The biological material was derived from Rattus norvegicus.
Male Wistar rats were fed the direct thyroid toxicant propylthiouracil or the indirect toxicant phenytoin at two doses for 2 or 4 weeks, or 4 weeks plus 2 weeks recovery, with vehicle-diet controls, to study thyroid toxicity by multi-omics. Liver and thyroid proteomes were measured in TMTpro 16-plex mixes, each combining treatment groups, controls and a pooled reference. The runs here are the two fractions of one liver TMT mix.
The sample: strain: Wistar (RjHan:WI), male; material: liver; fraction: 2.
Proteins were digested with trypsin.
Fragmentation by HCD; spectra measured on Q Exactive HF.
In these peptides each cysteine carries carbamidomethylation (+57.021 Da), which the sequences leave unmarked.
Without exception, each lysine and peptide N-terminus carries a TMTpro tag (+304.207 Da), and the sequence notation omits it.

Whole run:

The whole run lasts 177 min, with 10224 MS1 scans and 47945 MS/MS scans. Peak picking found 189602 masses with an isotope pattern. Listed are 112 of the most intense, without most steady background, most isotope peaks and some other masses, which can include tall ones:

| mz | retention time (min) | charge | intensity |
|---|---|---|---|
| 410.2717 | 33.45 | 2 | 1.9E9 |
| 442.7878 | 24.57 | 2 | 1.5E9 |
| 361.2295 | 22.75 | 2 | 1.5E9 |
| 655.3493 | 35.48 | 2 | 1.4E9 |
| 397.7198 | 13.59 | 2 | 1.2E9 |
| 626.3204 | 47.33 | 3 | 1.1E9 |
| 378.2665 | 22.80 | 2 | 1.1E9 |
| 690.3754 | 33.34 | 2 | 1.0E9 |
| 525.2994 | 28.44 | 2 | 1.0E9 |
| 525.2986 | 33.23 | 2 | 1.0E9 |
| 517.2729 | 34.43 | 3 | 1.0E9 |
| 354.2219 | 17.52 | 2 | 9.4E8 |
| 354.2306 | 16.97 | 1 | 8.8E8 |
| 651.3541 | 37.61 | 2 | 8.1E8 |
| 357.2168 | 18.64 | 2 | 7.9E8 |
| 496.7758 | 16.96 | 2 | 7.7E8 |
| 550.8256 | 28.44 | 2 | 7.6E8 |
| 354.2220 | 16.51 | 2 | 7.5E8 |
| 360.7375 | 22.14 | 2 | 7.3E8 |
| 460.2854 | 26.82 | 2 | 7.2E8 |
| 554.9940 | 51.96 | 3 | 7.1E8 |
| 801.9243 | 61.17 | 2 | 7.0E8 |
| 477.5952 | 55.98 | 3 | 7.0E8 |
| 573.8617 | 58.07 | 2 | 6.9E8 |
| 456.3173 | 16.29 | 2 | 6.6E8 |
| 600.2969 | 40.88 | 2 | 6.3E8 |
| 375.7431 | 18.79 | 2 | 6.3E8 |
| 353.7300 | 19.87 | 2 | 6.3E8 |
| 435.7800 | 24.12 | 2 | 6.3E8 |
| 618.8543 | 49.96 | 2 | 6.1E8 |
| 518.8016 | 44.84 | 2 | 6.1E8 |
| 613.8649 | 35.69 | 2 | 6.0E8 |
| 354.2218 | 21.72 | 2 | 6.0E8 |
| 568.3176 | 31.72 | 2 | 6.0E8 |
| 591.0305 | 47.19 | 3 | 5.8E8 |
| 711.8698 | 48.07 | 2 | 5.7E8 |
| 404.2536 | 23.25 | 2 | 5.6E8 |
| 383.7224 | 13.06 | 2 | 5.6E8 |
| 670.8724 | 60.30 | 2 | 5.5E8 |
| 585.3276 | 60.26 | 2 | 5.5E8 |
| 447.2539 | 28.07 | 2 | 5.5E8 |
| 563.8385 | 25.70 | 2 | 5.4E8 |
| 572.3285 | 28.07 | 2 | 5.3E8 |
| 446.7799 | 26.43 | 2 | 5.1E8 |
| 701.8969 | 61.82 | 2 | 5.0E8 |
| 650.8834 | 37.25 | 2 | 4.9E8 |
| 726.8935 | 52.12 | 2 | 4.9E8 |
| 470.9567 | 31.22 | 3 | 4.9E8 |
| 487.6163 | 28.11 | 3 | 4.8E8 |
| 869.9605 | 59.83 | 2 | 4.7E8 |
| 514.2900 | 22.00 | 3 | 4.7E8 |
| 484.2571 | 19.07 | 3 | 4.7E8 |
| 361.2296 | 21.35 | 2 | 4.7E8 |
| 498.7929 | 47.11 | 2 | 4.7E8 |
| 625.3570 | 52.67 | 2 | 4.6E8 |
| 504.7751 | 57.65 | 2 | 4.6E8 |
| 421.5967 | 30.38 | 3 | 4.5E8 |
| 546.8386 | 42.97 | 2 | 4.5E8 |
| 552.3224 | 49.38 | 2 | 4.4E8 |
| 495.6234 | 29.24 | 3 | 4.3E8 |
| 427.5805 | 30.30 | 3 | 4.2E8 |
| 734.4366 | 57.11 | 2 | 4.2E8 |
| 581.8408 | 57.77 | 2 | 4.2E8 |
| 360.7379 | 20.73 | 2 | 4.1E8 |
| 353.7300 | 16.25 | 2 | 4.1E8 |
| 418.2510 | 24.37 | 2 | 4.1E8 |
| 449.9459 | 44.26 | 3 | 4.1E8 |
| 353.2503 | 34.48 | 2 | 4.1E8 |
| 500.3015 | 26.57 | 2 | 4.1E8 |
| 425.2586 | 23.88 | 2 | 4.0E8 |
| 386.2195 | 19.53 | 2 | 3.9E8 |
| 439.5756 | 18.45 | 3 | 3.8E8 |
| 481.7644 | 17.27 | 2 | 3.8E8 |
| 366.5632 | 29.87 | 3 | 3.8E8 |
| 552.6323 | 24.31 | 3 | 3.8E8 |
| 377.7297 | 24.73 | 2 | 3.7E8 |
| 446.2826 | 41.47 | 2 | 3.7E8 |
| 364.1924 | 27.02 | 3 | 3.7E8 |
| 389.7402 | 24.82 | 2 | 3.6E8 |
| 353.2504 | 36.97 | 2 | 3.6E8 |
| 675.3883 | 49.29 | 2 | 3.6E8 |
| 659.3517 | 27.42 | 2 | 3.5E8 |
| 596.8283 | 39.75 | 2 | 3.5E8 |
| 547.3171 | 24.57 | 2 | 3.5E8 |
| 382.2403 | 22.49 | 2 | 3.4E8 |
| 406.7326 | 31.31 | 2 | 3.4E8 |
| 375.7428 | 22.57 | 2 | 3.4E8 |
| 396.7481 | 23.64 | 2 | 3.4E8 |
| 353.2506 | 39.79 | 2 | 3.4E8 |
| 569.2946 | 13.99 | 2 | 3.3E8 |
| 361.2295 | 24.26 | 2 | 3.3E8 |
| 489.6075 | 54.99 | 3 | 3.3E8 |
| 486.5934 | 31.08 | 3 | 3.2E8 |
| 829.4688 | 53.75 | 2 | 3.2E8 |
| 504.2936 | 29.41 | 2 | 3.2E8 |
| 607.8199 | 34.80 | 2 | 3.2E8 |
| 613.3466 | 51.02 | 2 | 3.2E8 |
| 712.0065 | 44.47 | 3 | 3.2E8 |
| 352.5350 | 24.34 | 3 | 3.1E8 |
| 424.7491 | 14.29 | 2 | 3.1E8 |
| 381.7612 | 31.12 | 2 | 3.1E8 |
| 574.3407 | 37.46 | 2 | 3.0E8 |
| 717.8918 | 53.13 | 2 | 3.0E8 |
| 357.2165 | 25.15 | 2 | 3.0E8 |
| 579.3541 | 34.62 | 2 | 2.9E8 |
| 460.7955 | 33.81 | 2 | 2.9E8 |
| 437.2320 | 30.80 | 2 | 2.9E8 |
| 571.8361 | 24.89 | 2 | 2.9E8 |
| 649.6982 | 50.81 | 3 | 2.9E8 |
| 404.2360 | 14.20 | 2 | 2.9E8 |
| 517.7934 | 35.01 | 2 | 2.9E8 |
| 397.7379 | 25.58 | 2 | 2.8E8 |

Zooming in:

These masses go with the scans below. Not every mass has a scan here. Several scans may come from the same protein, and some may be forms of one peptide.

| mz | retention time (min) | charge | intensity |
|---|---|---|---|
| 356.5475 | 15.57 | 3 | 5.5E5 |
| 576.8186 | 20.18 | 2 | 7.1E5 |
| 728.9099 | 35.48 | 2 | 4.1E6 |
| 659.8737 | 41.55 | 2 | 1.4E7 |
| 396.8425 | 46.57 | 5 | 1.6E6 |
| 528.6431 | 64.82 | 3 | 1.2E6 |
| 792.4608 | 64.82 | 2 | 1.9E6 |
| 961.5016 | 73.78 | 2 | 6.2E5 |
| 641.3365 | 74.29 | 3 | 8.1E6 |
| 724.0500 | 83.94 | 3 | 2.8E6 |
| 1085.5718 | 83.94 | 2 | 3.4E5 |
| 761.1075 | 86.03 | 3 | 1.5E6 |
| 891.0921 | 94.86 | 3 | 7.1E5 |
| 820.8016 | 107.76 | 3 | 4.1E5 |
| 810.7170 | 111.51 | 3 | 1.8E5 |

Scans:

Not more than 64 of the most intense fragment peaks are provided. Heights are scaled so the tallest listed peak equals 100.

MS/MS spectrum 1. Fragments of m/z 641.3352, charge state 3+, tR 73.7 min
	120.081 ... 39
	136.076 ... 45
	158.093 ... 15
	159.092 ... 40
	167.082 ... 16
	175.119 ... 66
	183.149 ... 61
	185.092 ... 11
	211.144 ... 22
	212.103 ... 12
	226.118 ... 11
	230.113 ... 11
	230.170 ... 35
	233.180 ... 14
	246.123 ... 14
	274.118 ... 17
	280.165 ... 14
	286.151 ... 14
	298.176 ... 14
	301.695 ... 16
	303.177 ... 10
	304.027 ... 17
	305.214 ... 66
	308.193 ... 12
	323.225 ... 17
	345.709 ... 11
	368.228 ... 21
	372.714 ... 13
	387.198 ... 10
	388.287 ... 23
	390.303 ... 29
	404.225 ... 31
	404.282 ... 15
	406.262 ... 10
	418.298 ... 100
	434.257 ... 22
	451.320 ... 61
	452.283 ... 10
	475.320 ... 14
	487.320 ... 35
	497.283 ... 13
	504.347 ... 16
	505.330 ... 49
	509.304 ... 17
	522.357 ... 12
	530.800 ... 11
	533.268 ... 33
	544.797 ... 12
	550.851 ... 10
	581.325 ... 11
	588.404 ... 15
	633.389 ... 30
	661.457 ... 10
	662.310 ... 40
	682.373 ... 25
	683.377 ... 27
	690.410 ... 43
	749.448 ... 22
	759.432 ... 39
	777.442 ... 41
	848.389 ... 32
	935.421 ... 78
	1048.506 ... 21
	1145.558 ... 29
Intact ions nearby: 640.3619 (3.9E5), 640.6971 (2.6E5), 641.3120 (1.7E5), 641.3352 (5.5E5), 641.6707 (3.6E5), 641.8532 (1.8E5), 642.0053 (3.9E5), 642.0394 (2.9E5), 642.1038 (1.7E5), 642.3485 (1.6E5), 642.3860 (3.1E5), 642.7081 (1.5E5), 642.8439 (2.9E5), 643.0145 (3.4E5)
Peptide: LSQGSPLSWEETQR
Estimated confidence: almost certain
From: Glutamate--cysteine ligase catalytic subunit (Gclc, P19468)
Explained peaks: y1-17 = 158.093, immonium W = 159.092, int. SP-18 = 167.082, y1 = 175.119, int. PL-28 = 183.149, int. SP = 185.092, int. PL = 211.144, int. TQ-18 = 212.103, int. TQ = 230.113, int. SW-28 = 246.123, int. SW = 274.118, int. SPL-18 = 280.165, y2-17 = 286.151, int. SPL = 298.176, y2 = 303.177, whole tag = 305.214, y3-17 = 387.198, a1 = 390.303, y3 = 404.225, b1 = 418.298, b2-18 = 487.320, b2 = 505.330, y4 = 533.268, b3 = 633.389, y5 = 662.310, b4 = 690.410, a5 = 749.448, b5-18 = 759.432, b5 = 777.442, y6 = 848.389, y7 = 935.421, y8 = 1048.506, y9 = 1145.558

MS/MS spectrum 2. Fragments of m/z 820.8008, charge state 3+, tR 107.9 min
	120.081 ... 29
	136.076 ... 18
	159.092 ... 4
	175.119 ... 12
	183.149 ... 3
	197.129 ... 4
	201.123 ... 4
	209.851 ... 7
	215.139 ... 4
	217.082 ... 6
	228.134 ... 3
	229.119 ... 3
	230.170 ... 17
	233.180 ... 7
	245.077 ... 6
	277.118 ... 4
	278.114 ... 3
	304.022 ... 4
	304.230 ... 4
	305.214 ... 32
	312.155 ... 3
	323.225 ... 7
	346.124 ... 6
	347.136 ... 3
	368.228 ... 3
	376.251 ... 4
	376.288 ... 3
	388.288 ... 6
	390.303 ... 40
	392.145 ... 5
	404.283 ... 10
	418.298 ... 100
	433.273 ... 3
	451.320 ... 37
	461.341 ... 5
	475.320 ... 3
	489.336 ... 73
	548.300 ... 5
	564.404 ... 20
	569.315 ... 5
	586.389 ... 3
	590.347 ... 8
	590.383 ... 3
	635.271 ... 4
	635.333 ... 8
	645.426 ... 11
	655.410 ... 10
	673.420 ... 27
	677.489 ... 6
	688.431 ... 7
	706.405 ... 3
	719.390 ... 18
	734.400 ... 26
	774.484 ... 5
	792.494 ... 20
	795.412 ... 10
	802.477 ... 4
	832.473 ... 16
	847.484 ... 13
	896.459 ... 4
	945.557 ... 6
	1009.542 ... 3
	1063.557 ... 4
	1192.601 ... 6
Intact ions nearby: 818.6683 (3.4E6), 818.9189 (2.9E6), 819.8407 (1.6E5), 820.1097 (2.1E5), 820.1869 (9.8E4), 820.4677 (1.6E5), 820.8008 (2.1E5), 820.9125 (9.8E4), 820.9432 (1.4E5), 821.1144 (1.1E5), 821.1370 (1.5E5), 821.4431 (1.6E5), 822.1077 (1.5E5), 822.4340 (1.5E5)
Peptide: QDSVITDEINYSLILK selected as M+1
Estimated confidence: highly likely
From: Glutamate--cysteine ligase catalytic subunit (Gclc, P19468)
Explained peaks: immonium Y = 136.076, whole tag = 305.214, b1 = 433.273, y1 = 451.320, b2 = 548.300, y2 = 564.404, b3 = 635.333, y3 = 677.489, a4 = 706.405, b4 = 734.400, b5 = 847.484, b7 = 1063.557, b8 = 1192.601

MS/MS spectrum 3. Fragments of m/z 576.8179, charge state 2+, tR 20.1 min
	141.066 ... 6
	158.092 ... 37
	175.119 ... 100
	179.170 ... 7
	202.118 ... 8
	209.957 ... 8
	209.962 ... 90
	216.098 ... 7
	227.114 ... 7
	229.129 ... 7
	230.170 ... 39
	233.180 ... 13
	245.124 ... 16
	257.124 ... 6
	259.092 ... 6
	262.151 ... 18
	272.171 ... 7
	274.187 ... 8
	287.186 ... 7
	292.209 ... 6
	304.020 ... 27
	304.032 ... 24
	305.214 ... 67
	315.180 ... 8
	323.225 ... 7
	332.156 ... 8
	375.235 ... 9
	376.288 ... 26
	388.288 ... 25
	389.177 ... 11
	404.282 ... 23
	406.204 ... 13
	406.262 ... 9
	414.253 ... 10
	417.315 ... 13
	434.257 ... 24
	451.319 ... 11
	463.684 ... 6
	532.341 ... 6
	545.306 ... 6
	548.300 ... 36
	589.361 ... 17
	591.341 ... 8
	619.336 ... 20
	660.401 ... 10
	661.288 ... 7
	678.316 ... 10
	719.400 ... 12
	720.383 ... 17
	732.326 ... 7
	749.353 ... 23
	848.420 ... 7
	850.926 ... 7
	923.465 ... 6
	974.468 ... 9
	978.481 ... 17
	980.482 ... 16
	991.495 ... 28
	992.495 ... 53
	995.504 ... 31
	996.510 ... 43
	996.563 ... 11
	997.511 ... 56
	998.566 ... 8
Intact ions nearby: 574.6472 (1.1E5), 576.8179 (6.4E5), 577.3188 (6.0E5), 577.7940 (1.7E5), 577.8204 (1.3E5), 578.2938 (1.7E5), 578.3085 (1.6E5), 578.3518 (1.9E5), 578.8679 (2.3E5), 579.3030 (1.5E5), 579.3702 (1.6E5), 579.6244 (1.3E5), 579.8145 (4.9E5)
Peptide: VAGGASGSSR
Estimated confidence: almost certain
From: phosphatidylinositol-3,5-bisphosphate 3-phosphatase (Mtmr1, A0A8I5Y1D5)
Explained peaks: y1-17 = 158.092, y1 = 175.119, int. GAS = 216.098, y2-17 = 245.124, int. AGGA = 257.124, y2 = 262.151, whole tag = 305.214, y3-17 = 332.156, a1 = 376.288, y4-17 = 389.177, b1 = 404.282, y4 = 406.204, b3 = 532.341, b4 = 589.361, b5 = 660.401, y8-17 = 661.288, y8 = 678.316, y9-17 = 732.326, y9 = 749.353

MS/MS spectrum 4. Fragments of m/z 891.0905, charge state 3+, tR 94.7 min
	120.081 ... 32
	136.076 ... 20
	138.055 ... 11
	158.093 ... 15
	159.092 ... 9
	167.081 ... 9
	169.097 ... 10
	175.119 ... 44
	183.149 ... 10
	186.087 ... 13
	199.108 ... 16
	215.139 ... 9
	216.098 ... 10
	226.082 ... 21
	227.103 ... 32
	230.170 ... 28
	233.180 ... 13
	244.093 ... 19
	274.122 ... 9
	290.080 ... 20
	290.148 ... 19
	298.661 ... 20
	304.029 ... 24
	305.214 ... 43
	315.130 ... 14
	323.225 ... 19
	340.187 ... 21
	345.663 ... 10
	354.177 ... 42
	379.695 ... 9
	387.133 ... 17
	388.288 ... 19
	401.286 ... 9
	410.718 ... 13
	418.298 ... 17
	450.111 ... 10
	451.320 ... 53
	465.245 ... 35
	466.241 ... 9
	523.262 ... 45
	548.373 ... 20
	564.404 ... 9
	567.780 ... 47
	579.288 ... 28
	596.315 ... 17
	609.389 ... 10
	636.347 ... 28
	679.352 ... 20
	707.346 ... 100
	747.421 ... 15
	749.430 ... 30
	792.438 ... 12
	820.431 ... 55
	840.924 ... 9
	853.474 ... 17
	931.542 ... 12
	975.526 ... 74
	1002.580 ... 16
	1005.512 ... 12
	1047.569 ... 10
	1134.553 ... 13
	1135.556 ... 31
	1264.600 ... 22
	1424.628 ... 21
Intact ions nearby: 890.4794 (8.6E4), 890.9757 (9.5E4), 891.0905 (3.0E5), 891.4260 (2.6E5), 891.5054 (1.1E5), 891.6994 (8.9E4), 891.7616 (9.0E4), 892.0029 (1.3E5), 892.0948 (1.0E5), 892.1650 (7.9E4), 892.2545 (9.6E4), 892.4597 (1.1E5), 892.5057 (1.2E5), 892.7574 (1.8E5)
Peptide: CNQIANELCECPELLGSGFR
Estimated confidence: almost certain
From: Glutamate--cysteine ligase catalytic subunit (Gclc, P19468)
Explained peaks: immonium F = 120.081, y1-17 = 158.093, y1 = 175.119, int. AN = 186.087, int. PE-28 = 199.108, int. NE-28 = 216.098, int. NE-18 = 226.082, int. PE = 227.103, int. NE = 244.093, int. LC = 274.122, int. CE = 290.080, whole tag = 305.214, int. ANE = 315.130, int. PEL = 340.187, int. ECP = 387.133, int. CEC = 450.111, b1 = 465.245, y4 = 466.241, y5 = 523.262, b2 = 579.288, y6 = 636.347, a3 = 679.352, b3 = 707.346, y7 = 749.430, a4 = 792.438, b4 = 820.431, y9 = 975.526, b6 = 1005.512, b7 = 1134.553, y10 = 1135.556, y11 = 1264.600, y12 = 1424.628

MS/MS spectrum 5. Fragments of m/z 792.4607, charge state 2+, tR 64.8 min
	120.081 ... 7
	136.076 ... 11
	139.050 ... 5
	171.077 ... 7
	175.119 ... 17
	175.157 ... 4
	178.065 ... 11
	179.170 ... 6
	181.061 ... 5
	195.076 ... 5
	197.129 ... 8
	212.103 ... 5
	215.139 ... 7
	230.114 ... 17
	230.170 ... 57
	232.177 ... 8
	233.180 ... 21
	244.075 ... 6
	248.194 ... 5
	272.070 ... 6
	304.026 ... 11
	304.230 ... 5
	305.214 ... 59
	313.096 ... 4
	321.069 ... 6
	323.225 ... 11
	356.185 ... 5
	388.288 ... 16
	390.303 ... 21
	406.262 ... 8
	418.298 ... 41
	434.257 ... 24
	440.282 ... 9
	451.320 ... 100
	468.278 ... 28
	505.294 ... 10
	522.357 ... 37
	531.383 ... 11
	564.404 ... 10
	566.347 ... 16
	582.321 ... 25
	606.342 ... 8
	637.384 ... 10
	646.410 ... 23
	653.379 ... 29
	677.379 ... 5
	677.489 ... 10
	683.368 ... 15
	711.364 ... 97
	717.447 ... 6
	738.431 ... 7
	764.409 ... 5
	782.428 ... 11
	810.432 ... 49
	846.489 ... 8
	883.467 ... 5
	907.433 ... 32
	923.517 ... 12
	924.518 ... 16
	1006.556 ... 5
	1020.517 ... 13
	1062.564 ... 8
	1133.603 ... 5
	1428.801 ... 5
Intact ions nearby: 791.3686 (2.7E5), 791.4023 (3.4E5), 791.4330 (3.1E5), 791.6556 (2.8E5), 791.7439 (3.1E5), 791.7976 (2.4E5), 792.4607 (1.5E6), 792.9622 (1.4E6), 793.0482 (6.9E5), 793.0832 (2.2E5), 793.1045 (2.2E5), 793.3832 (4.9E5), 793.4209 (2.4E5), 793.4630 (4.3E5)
Peptide: EATADDLIK
Estimated confidence: almost certain
From: DNA damage-binding protein 1 (Ddb1, Q9ESW0)
Explained peaks: whole tag = 305.214, a1 = 406.262, b1 = 434.257, y1 = 451.320, b2 = 505.294, y2 = 564.404, b3 = 606.342, b4 = 677.379, y3 = 677.489, b6 = 907.433, b7 = 1020.517, b8 = 1133.603

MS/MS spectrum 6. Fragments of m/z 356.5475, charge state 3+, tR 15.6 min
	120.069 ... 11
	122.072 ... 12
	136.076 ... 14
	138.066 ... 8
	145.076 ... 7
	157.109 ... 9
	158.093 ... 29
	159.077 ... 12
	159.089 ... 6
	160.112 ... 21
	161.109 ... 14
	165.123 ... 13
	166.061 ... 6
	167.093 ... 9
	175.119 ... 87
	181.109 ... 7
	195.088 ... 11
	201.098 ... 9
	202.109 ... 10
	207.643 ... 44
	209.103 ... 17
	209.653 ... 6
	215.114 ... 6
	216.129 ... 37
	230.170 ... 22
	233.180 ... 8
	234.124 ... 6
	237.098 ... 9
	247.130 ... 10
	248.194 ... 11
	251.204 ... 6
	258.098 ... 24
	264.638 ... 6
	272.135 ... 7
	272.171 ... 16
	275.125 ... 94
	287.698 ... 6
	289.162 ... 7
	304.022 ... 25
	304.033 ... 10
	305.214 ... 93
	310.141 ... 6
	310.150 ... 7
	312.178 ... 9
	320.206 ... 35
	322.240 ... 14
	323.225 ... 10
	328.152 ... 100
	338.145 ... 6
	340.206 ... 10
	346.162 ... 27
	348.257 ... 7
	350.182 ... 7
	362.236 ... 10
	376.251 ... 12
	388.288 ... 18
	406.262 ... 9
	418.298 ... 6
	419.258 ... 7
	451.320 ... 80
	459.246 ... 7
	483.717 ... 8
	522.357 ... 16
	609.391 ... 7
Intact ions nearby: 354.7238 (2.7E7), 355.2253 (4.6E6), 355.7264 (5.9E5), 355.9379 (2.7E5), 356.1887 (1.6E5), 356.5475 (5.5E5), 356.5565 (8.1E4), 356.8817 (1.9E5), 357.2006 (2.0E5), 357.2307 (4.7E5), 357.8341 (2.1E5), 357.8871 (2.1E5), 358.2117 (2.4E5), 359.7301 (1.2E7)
Peptide: unassigned

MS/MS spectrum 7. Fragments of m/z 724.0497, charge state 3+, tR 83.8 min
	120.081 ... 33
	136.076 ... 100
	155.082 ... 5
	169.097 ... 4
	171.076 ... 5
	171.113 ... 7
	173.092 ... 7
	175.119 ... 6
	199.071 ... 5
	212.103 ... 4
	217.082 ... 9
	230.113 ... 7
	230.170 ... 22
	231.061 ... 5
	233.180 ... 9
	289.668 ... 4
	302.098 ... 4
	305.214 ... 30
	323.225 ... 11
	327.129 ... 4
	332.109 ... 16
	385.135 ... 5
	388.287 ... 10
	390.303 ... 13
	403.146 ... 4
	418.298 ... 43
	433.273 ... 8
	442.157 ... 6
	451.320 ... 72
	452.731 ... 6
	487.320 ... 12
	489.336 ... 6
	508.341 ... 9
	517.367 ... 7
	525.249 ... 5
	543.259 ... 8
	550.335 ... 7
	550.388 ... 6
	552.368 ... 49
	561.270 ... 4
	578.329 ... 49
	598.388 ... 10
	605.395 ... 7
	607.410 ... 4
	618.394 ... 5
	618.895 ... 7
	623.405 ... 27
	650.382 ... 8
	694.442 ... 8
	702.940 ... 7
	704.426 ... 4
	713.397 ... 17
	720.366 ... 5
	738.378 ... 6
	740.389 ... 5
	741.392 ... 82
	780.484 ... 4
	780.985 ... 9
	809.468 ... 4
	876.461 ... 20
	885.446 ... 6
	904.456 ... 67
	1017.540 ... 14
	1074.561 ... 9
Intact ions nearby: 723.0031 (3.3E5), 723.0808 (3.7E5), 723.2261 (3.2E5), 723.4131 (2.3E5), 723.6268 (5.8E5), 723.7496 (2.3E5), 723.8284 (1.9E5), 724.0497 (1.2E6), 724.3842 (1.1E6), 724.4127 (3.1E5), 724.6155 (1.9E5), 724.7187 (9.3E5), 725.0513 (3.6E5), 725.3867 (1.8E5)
Peptide: LCYYIGATDDAATK
Estimated confidence: almost certain
From: Mesencephalic astrocyte-derived neurotrophic factor (Manf, P0C5H9)
Explained peaks: immonium Y = 136.076, int. AT-18 = 155.082, int. IG = 171.113, int. AT = 173.092, int. TD-18 = 199.071, int. GAT-18 = 212.103, int. TD = 217.082, int. GAT = 230.113, int. DD = 231.061, int. DDA = 302.098, whole tag = 305.214, int. TDD = 332.109, a1 = 390.303, int. ATDD = 403.146, b1 = 418.298, y1 = 451.320, a2 = 550.335, y2 = 552.368, b2 = 578.329, y3-18 = 605.395, y3 = 623.405, y4 = 694.442, a3 = 713.397, b3 = 741.392, y5 = 809.468, a4 = 876.461, b4 = 904.456, b5 = 1017.540, b6 = 1074.561

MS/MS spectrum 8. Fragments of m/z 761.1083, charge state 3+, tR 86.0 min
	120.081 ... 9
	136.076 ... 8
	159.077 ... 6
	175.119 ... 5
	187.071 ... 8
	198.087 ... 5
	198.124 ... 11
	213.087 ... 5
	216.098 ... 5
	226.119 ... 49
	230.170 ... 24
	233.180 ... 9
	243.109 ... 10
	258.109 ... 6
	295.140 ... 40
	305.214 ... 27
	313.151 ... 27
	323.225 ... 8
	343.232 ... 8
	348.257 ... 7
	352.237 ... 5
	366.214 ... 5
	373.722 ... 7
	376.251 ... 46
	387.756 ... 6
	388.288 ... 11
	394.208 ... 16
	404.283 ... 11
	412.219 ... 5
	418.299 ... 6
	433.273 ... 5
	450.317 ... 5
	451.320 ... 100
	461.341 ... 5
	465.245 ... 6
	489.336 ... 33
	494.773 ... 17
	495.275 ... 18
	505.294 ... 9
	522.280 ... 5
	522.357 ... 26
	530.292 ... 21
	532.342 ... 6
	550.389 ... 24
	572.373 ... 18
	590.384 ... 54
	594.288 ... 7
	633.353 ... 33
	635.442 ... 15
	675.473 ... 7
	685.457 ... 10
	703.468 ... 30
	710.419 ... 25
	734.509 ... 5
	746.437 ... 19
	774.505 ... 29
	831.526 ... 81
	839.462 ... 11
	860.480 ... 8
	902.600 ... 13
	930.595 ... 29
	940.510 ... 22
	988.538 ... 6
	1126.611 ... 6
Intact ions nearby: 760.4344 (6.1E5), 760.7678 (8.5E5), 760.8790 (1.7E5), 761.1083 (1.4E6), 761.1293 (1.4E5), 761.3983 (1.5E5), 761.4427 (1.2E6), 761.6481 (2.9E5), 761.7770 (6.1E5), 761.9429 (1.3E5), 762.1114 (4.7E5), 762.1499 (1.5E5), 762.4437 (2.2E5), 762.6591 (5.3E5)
Peptide: AITIAGVPQSVTECVK
Estimated confidence: almost certain
From: Poly(rC) binding protein 1 (Pcbp1, A0A8I6AH91)
Explained peaks: int. QS-18 = 198.087, int. PQ-28 = 198.124, int. QS = 216.098, int. PQ = 226.119, int. PQS-18 = 295.140, whole tag = 305.214, int. PQS = 313.151, a1 = 348.257, b1 = 376.251, int. VPQS = 412.219, y1 = 451.320, a2 = 461.341, b2 = 489.336, y2 = 550.389, b3-18 = 572.373, b3 = 590.384, a4 = 675.473, b4-18 = 685.457, b4 = 703.468, y3 = 710.419, b5 = 774.505, b6 = 831.526, y4 = 839.462, a7 = 902.600, b7 = 930.595, y5 = 940.510, y7 = 1126.611

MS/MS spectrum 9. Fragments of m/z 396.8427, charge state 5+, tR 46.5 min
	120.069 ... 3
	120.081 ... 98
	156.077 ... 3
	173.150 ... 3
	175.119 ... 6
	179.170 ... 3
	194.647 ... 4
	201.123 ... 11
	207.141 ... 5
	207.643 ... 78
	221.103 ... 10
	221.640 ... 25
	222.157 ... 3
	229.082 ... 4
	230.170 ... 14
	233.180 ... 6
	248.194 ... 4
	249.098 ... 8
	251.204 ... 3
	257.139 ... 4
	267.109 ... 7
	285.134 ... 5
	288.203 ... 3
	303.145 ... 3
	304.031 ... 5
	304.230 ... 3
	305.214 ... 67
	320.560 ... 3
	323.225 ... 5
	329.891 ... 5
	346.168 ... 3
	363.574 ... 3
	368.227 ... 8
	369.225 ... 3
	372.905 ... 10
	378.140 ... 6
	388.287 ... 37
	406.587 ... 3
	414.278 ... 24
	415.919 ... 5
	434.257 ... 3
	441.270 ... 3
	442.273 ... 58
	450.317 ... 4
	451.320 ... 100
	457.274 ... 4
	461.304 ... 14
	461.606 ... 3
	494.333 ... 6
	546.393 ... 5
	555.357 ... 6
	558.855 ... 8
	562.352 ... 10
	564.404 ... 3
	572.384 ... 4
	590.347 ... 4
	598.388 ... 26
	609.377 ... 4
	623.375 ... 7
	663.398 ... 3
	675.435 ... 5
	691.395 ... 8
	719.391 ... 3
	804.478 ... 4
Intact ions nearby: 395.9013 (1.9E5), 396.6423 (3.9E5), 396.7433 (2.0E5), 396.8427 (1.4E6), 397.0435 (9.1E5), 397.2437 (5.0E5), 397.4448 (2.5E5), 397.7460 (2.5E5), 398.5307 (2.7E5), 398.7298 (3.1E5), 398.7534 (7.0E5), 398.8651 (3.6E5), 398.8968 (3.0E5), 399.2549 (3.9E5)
Peptide: HLKEEHFK
Estimated confidence: almost certain
From: 3-oxoacyl-[acyl-carrier-protein] reductase (Cbr4, Q7TS56)
Explained peaks: immonium F = 120.081, b1(2+) = 221.640, int. EH-18 = 249.098, int. HF-28 = 257.139, int. EH = 267.109, int. HF = 285.134, whole tag = 305.214, b3(3+) = 329.891, y3(2+) = 368.227, b4(3+) = 372.905, a1 = 414.278, b5(3+) = 415.919, b1 = 442.273, y1 = 451.320, b6(3+) = 461.606, b3(2+) = 494.333, int. LK = 546.393, b2 = 555.357, b4(2+) = 558.855, int. KE = 562.352, y2 = 598.388, b5(2+) = 623.375, int. LKE = 675.435, int. KEE = 691.395, int. LKEE = 804.478

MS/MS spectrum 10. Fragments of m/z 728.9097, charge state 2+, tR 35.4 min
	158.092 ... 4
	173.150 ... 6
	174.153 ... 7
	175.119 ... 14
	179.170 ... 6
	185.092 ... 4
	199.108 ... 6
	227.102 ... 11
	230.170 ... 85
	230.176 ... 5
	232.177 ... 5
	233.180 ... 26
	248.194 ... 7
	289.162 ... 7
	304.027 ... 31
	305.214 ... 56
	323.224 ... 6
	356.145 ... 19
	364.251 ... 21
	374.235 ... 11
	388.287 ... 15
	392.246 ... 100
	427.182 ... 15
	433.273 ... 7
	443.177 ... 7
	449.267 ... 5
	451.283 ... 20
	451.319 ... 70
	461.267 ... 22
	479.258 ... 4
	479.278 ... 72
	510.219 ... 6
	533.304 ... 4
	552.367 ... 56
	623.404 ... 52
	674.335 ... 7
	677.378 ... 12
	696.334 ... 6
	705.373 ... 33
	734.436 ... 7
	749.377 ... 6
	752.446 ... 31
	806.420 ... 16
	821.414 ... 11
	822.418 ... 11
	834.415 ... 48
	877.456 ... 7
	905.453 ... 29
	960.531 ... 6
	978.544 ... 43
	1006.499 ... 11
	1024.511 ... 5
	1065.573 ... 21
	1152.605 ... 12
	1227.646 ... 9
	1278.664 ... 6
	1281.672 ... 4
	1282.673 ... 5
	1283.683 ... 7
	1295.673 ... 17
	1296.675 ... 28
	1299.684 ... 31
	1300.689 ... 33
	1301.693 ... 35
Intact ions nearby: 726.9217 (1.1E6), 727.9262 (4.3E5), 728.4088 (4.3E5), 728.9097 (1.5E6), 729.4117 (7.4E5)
Peptide: not identified

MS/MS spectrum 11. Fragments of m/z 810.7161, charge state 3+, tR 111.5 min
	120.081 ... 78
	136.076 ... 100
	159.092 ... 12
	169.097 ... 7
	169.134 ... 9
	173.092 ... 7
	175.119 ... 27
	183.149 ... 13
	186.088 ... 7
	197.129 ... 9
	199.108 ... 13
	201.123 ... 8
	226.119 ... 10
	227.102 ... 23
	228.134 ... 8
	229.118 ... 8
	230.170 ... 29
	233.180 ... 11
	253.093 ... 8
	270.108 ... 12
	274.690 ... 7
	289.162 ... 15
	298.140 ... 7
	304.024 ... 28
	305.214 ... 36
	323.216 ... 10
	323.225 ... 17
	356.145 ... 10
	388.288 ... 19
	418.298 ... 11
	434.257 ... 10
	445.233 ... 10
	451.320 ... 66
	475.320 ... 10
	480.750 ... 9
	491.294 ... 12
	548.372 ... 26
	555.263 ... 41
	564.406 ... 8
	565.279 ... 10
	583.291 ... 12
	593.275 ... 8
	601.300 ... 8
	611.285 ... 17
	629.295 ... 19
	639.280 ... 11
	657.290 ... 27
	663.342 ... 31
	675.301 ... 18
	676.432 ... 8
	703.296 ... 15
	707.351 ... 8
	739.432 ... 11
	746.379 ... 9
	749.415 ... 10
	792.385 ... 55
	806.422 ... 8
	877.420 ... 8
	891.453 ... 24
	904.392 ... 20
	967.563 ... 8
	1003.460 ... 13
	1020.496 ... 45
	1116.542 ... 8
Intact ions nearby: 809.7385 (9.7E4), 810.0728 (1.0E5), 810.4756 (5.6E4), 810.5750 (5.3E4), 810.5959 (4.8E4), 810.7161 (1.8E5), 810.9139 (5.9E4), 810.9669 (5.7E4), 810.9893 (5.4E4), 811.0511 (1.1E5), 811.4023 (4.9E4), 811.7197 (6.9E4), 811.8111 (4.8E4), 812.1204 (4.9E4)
Peptide: WGDEVEYMLVSFDHENR
Estimated confidence: almost certain
From: Glutamate--cysteine ligase catalytic subunit (Gclc, P19468)
Explained peaks: immonium F = 120.081, immonium Y = 136.076, immonium W = 159.092, y1 = 175.119, int. EV-28 = 201.123, int. EV = 229.118, int. DH = 253.093, y2 = 289.162, whole tag = 305.214, b1 = 491.294, y4 = 555.263, b3 = 663.342, b4 = 792.385, b5 = 891.453, y7 = 904.392, y8 = 1003.460, b6 = 1020.496, y9 = 1116.542

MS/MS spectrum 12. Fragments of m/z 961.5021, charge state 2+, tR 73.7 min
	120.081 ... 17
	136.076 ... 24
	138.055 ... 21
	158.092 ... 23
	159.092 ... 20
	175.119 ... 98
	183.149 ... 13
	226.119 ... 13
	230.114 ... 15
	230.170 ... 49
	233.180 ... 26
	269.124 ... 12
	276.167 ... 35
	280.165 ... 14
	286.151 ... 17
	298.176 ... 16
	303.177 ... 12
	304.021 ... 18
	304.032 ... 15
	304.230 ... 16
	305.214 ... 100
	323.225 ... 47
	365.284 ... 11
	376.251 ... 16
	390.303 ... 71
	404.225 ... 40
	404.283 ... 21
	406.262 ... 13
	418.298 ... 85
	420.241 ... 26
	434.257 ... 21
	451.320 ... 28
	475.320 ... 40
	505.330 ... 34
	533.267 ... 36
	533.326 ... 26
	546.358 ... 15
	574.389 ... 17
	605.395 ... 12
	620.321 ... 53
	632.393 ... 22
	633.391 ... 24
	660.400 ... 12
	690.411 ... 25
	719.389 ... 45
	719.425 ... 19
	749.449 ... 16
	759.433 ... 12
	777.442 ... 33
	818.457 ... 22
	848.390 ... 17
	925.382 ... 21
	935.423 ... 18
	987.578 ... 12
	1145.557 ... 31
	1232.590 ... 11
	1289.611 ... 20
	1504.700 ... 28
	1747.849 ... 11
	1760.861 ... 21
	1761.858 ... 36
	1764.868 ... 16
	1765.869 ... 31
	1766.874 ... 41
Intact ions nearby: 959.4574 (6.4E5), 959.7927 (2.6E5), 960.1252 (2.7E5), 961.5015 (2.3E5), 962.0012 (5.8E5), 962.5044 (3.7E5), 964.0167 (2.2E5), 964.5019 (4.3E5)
The same neutral mass as scan 1, in a different charge state and at about the same time. Recurring here: that scan's b5, y1, y2, y3, y4, y6, y7 and y9.
Peptide: LSQGSPLSWEETQR
Estimated confidence: almost certain
From: Glutamate--cysteine ligase catalytic subunit (Gclc, P19468)
Explained peaks: y1-17 = 158.092, immonium W = 159.092, y1 = 175.119, int. SPL-18 = 280.165, y2-17 = 286.151, int. SPL = 298.176, y2 = 303.177, whole tag = 305.214, a1 = 390.303, y3 = 404.225, b1 = 418.298, b2 = 505.330, y4 = 533.267, a3 = 605.395, b3 = 633.391, b4 = 690.411, a5 = 749.449, b5-18 = 759.433, b5 = 777.442, y6 = 848.390, y7 = 935.423, b7 = 987.578, y9 = 1145.557, y10 = 1232.590, y11 = 1289.611, y13 = 1504.700

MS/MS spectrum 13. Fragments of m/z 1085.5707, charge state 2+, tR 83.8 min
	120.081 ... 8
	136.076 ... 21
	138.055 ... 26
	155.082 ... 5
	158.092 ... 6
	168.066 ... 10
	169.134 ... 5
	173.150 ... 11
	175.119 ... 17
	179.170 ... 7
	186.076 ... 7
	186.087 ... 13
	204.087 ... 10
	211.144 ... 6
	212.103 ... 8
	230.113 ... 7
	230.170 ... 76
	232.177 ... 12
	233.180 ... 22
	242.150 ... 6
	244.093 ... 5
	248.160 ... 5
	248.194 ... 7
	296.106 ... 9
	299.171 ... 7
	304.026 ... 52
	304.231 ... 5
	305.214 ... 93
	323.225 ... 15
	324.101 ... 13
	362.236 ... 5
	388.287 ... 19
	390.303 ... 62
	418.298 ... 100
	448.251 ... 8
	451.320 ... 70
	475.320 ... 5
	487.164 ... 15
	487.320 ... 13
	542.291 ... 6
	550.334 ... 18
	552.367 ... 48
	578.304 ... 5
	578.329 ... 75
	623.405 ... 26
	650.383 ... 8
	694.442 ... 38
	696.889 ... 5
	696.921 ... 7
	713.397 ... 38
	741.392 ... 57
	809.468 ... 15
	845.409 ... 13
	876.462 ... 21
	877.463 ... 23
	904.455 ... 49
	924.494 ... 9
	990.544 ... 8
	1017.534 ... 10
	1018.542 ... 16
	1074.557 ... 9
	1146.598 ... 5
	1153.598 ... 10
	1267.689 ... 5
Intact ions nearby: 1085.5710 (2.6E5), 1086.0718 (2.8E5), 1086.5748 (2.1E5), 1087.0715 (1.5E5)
The same neutral mass as scan 7, at another charge and at about the same time. Shared peaks include scan 7's b4, b5, b6, y1, y2, y3, y4 and y5.
Peptide: LCYYIGATDDAATK
Estimated confidence: almost certain
From: Mesencephalic astrocyte-derived neurotrophic factor (Manf, P0C5H9)
Explained peaks: immonium Y = 136.076, int. GAT-18 = 212.103, int. GAT = 230.113, int. IGA = 242.150, int. CY-28 = 296.106, whole tag = 305.214, int. CY = 324.101, a1 = 390.303, b1 = 418.298, y1 = 451.320, int. CYY = 487.164, a2 = 550.334, y2 = 552.367, b2 = 578.329, y3 = 623.405, y4 = 694.442, a3 = 713.397, b3 = 741.392, y5 = 809.468, a4 = 876.462, a4+i = 877.463, b4 = 904.455, y6 = 924.494, b5 = 1017.534, b6 = 1074.557, y9 = 1153.598

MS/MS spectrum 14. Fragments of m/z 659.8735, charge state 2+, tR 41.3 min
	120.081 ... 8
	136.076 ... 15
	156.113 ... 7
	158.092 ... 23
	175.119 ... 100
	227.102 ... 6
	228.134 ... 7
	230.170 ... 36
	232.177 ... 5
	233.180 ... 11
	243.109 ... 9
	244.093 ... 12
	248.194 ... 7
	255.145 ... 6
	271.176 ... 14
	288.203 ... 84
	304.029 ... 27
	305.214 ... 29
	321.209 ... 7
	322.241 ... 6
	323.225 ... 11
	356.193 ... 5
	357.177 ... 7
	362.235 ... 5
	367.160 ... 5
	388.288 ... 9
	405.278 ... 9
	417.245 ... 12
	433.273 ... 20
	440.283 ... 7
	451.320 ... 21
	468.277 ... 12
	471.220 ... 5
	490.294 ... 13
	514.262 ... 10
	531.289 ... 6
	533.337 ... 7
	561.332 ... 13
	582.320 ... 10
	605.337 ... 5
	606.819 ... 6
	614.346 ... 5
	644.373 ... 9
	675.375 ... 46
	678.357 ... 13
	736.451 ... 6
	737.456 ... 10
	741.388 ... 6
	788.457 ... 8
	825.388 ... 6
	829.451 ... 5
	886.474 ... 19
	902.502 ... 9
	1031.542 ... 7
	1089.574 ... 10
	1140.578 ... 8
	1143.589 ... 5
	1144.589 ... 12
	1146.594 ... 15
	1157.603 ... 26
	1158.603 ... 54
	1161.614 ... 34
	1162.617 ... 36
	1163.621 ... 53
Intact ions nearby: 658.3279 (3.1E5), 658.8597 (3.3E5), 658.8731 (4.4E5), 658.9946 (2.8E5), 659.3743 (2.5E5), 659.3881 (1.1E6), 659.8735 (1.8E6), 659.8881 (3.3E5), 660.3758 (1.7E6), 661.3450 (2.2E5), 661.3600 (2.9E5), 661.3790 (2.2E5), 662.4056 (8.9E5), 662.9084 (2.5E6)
Peptide: QGANINEIR
Estimated confidence: almost certain
From: Poly(rC) binding protein 1 (Pcbp1, A0A8I6AH91)
Explained peaks: y1-17 = 158.092, y1 = 175.119, int. NI = 228.134, int. GAN = 243.109, int. NE = 244.093, y2-17 = 271.176, y2 = 288.203, whole tag = 305.214, int. GANI = 356.193, int. INE = 357.177, a1 = 405.278, y3 = 417.245, b1 = 433.273, int. NINE = 471.220, b2 = 490.294, y4-17 = 514.262, y4 = 531.289, a3 = 533.337, b3 = 561.332, y5 = 644.373, b4 = 675.375, y6-17 = 741.388, b5 = 788.457, y7 = 829.451, y8 = 886.474, b6 = 902.502, b7 = 1031.542

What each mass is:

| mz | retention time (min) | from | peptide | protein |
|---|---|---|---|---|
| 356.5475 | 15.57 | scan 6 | unknown | - |
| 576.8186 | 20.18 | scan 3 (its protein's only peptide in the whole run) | VAGGASGSSR | Mtmr1 (rests on one peptide) |
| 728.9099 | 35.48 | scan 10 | unknown | - |
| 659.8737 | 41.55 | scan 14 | QGANINEIR | Pcbp1 |
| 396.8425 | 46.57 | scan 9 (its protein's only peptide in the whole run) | HLKEEHFK | Cbr4 (rests on one peptide) |
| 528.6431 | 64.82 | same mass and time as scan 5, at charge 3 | EATADDLIK | Ddb1 |
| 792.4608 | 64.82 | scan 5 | EATADDLIK | Ddb1 |
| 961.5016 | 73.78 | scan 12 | LSQGSPLSWEETQR | Gclc |
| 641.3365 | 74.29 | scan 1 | LSQGSPLSWEETQR | Gclc |
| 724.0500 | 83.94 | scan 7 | LCYYIGATDDAATK | Manf |
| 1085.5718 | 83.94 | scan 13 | LCYYIGATDDAATK | Manf |
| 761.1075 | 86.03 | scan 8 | AITIAGVPQSVTECVK | Pcbp1 |
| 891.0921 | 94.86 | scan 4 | CNQIANELCECPELLGSGFR | Gclc |
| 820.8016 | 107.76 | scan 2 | QDSVITDEINYSLILK selected as M+1 | Gclc |
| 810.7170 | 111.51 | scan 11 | WGDEVEYMLVSFDHENR | Gclc |

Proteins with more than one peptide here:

- Scans 1, 2, 4, 11 and 12: 4 peptides of Glutamate--cysteine ligase catalytic subunit (Gclc, P19468). These scans cover residues 4-17, 47-63 and 589-624 of its 637 residues.
- Scans 8 and 14: 2 peptides of Poly(rC) binding protein 1 (Pcbp1, A0A8I6AH91). These scans cover residues 145-160 and 298-306 of its 356 residues.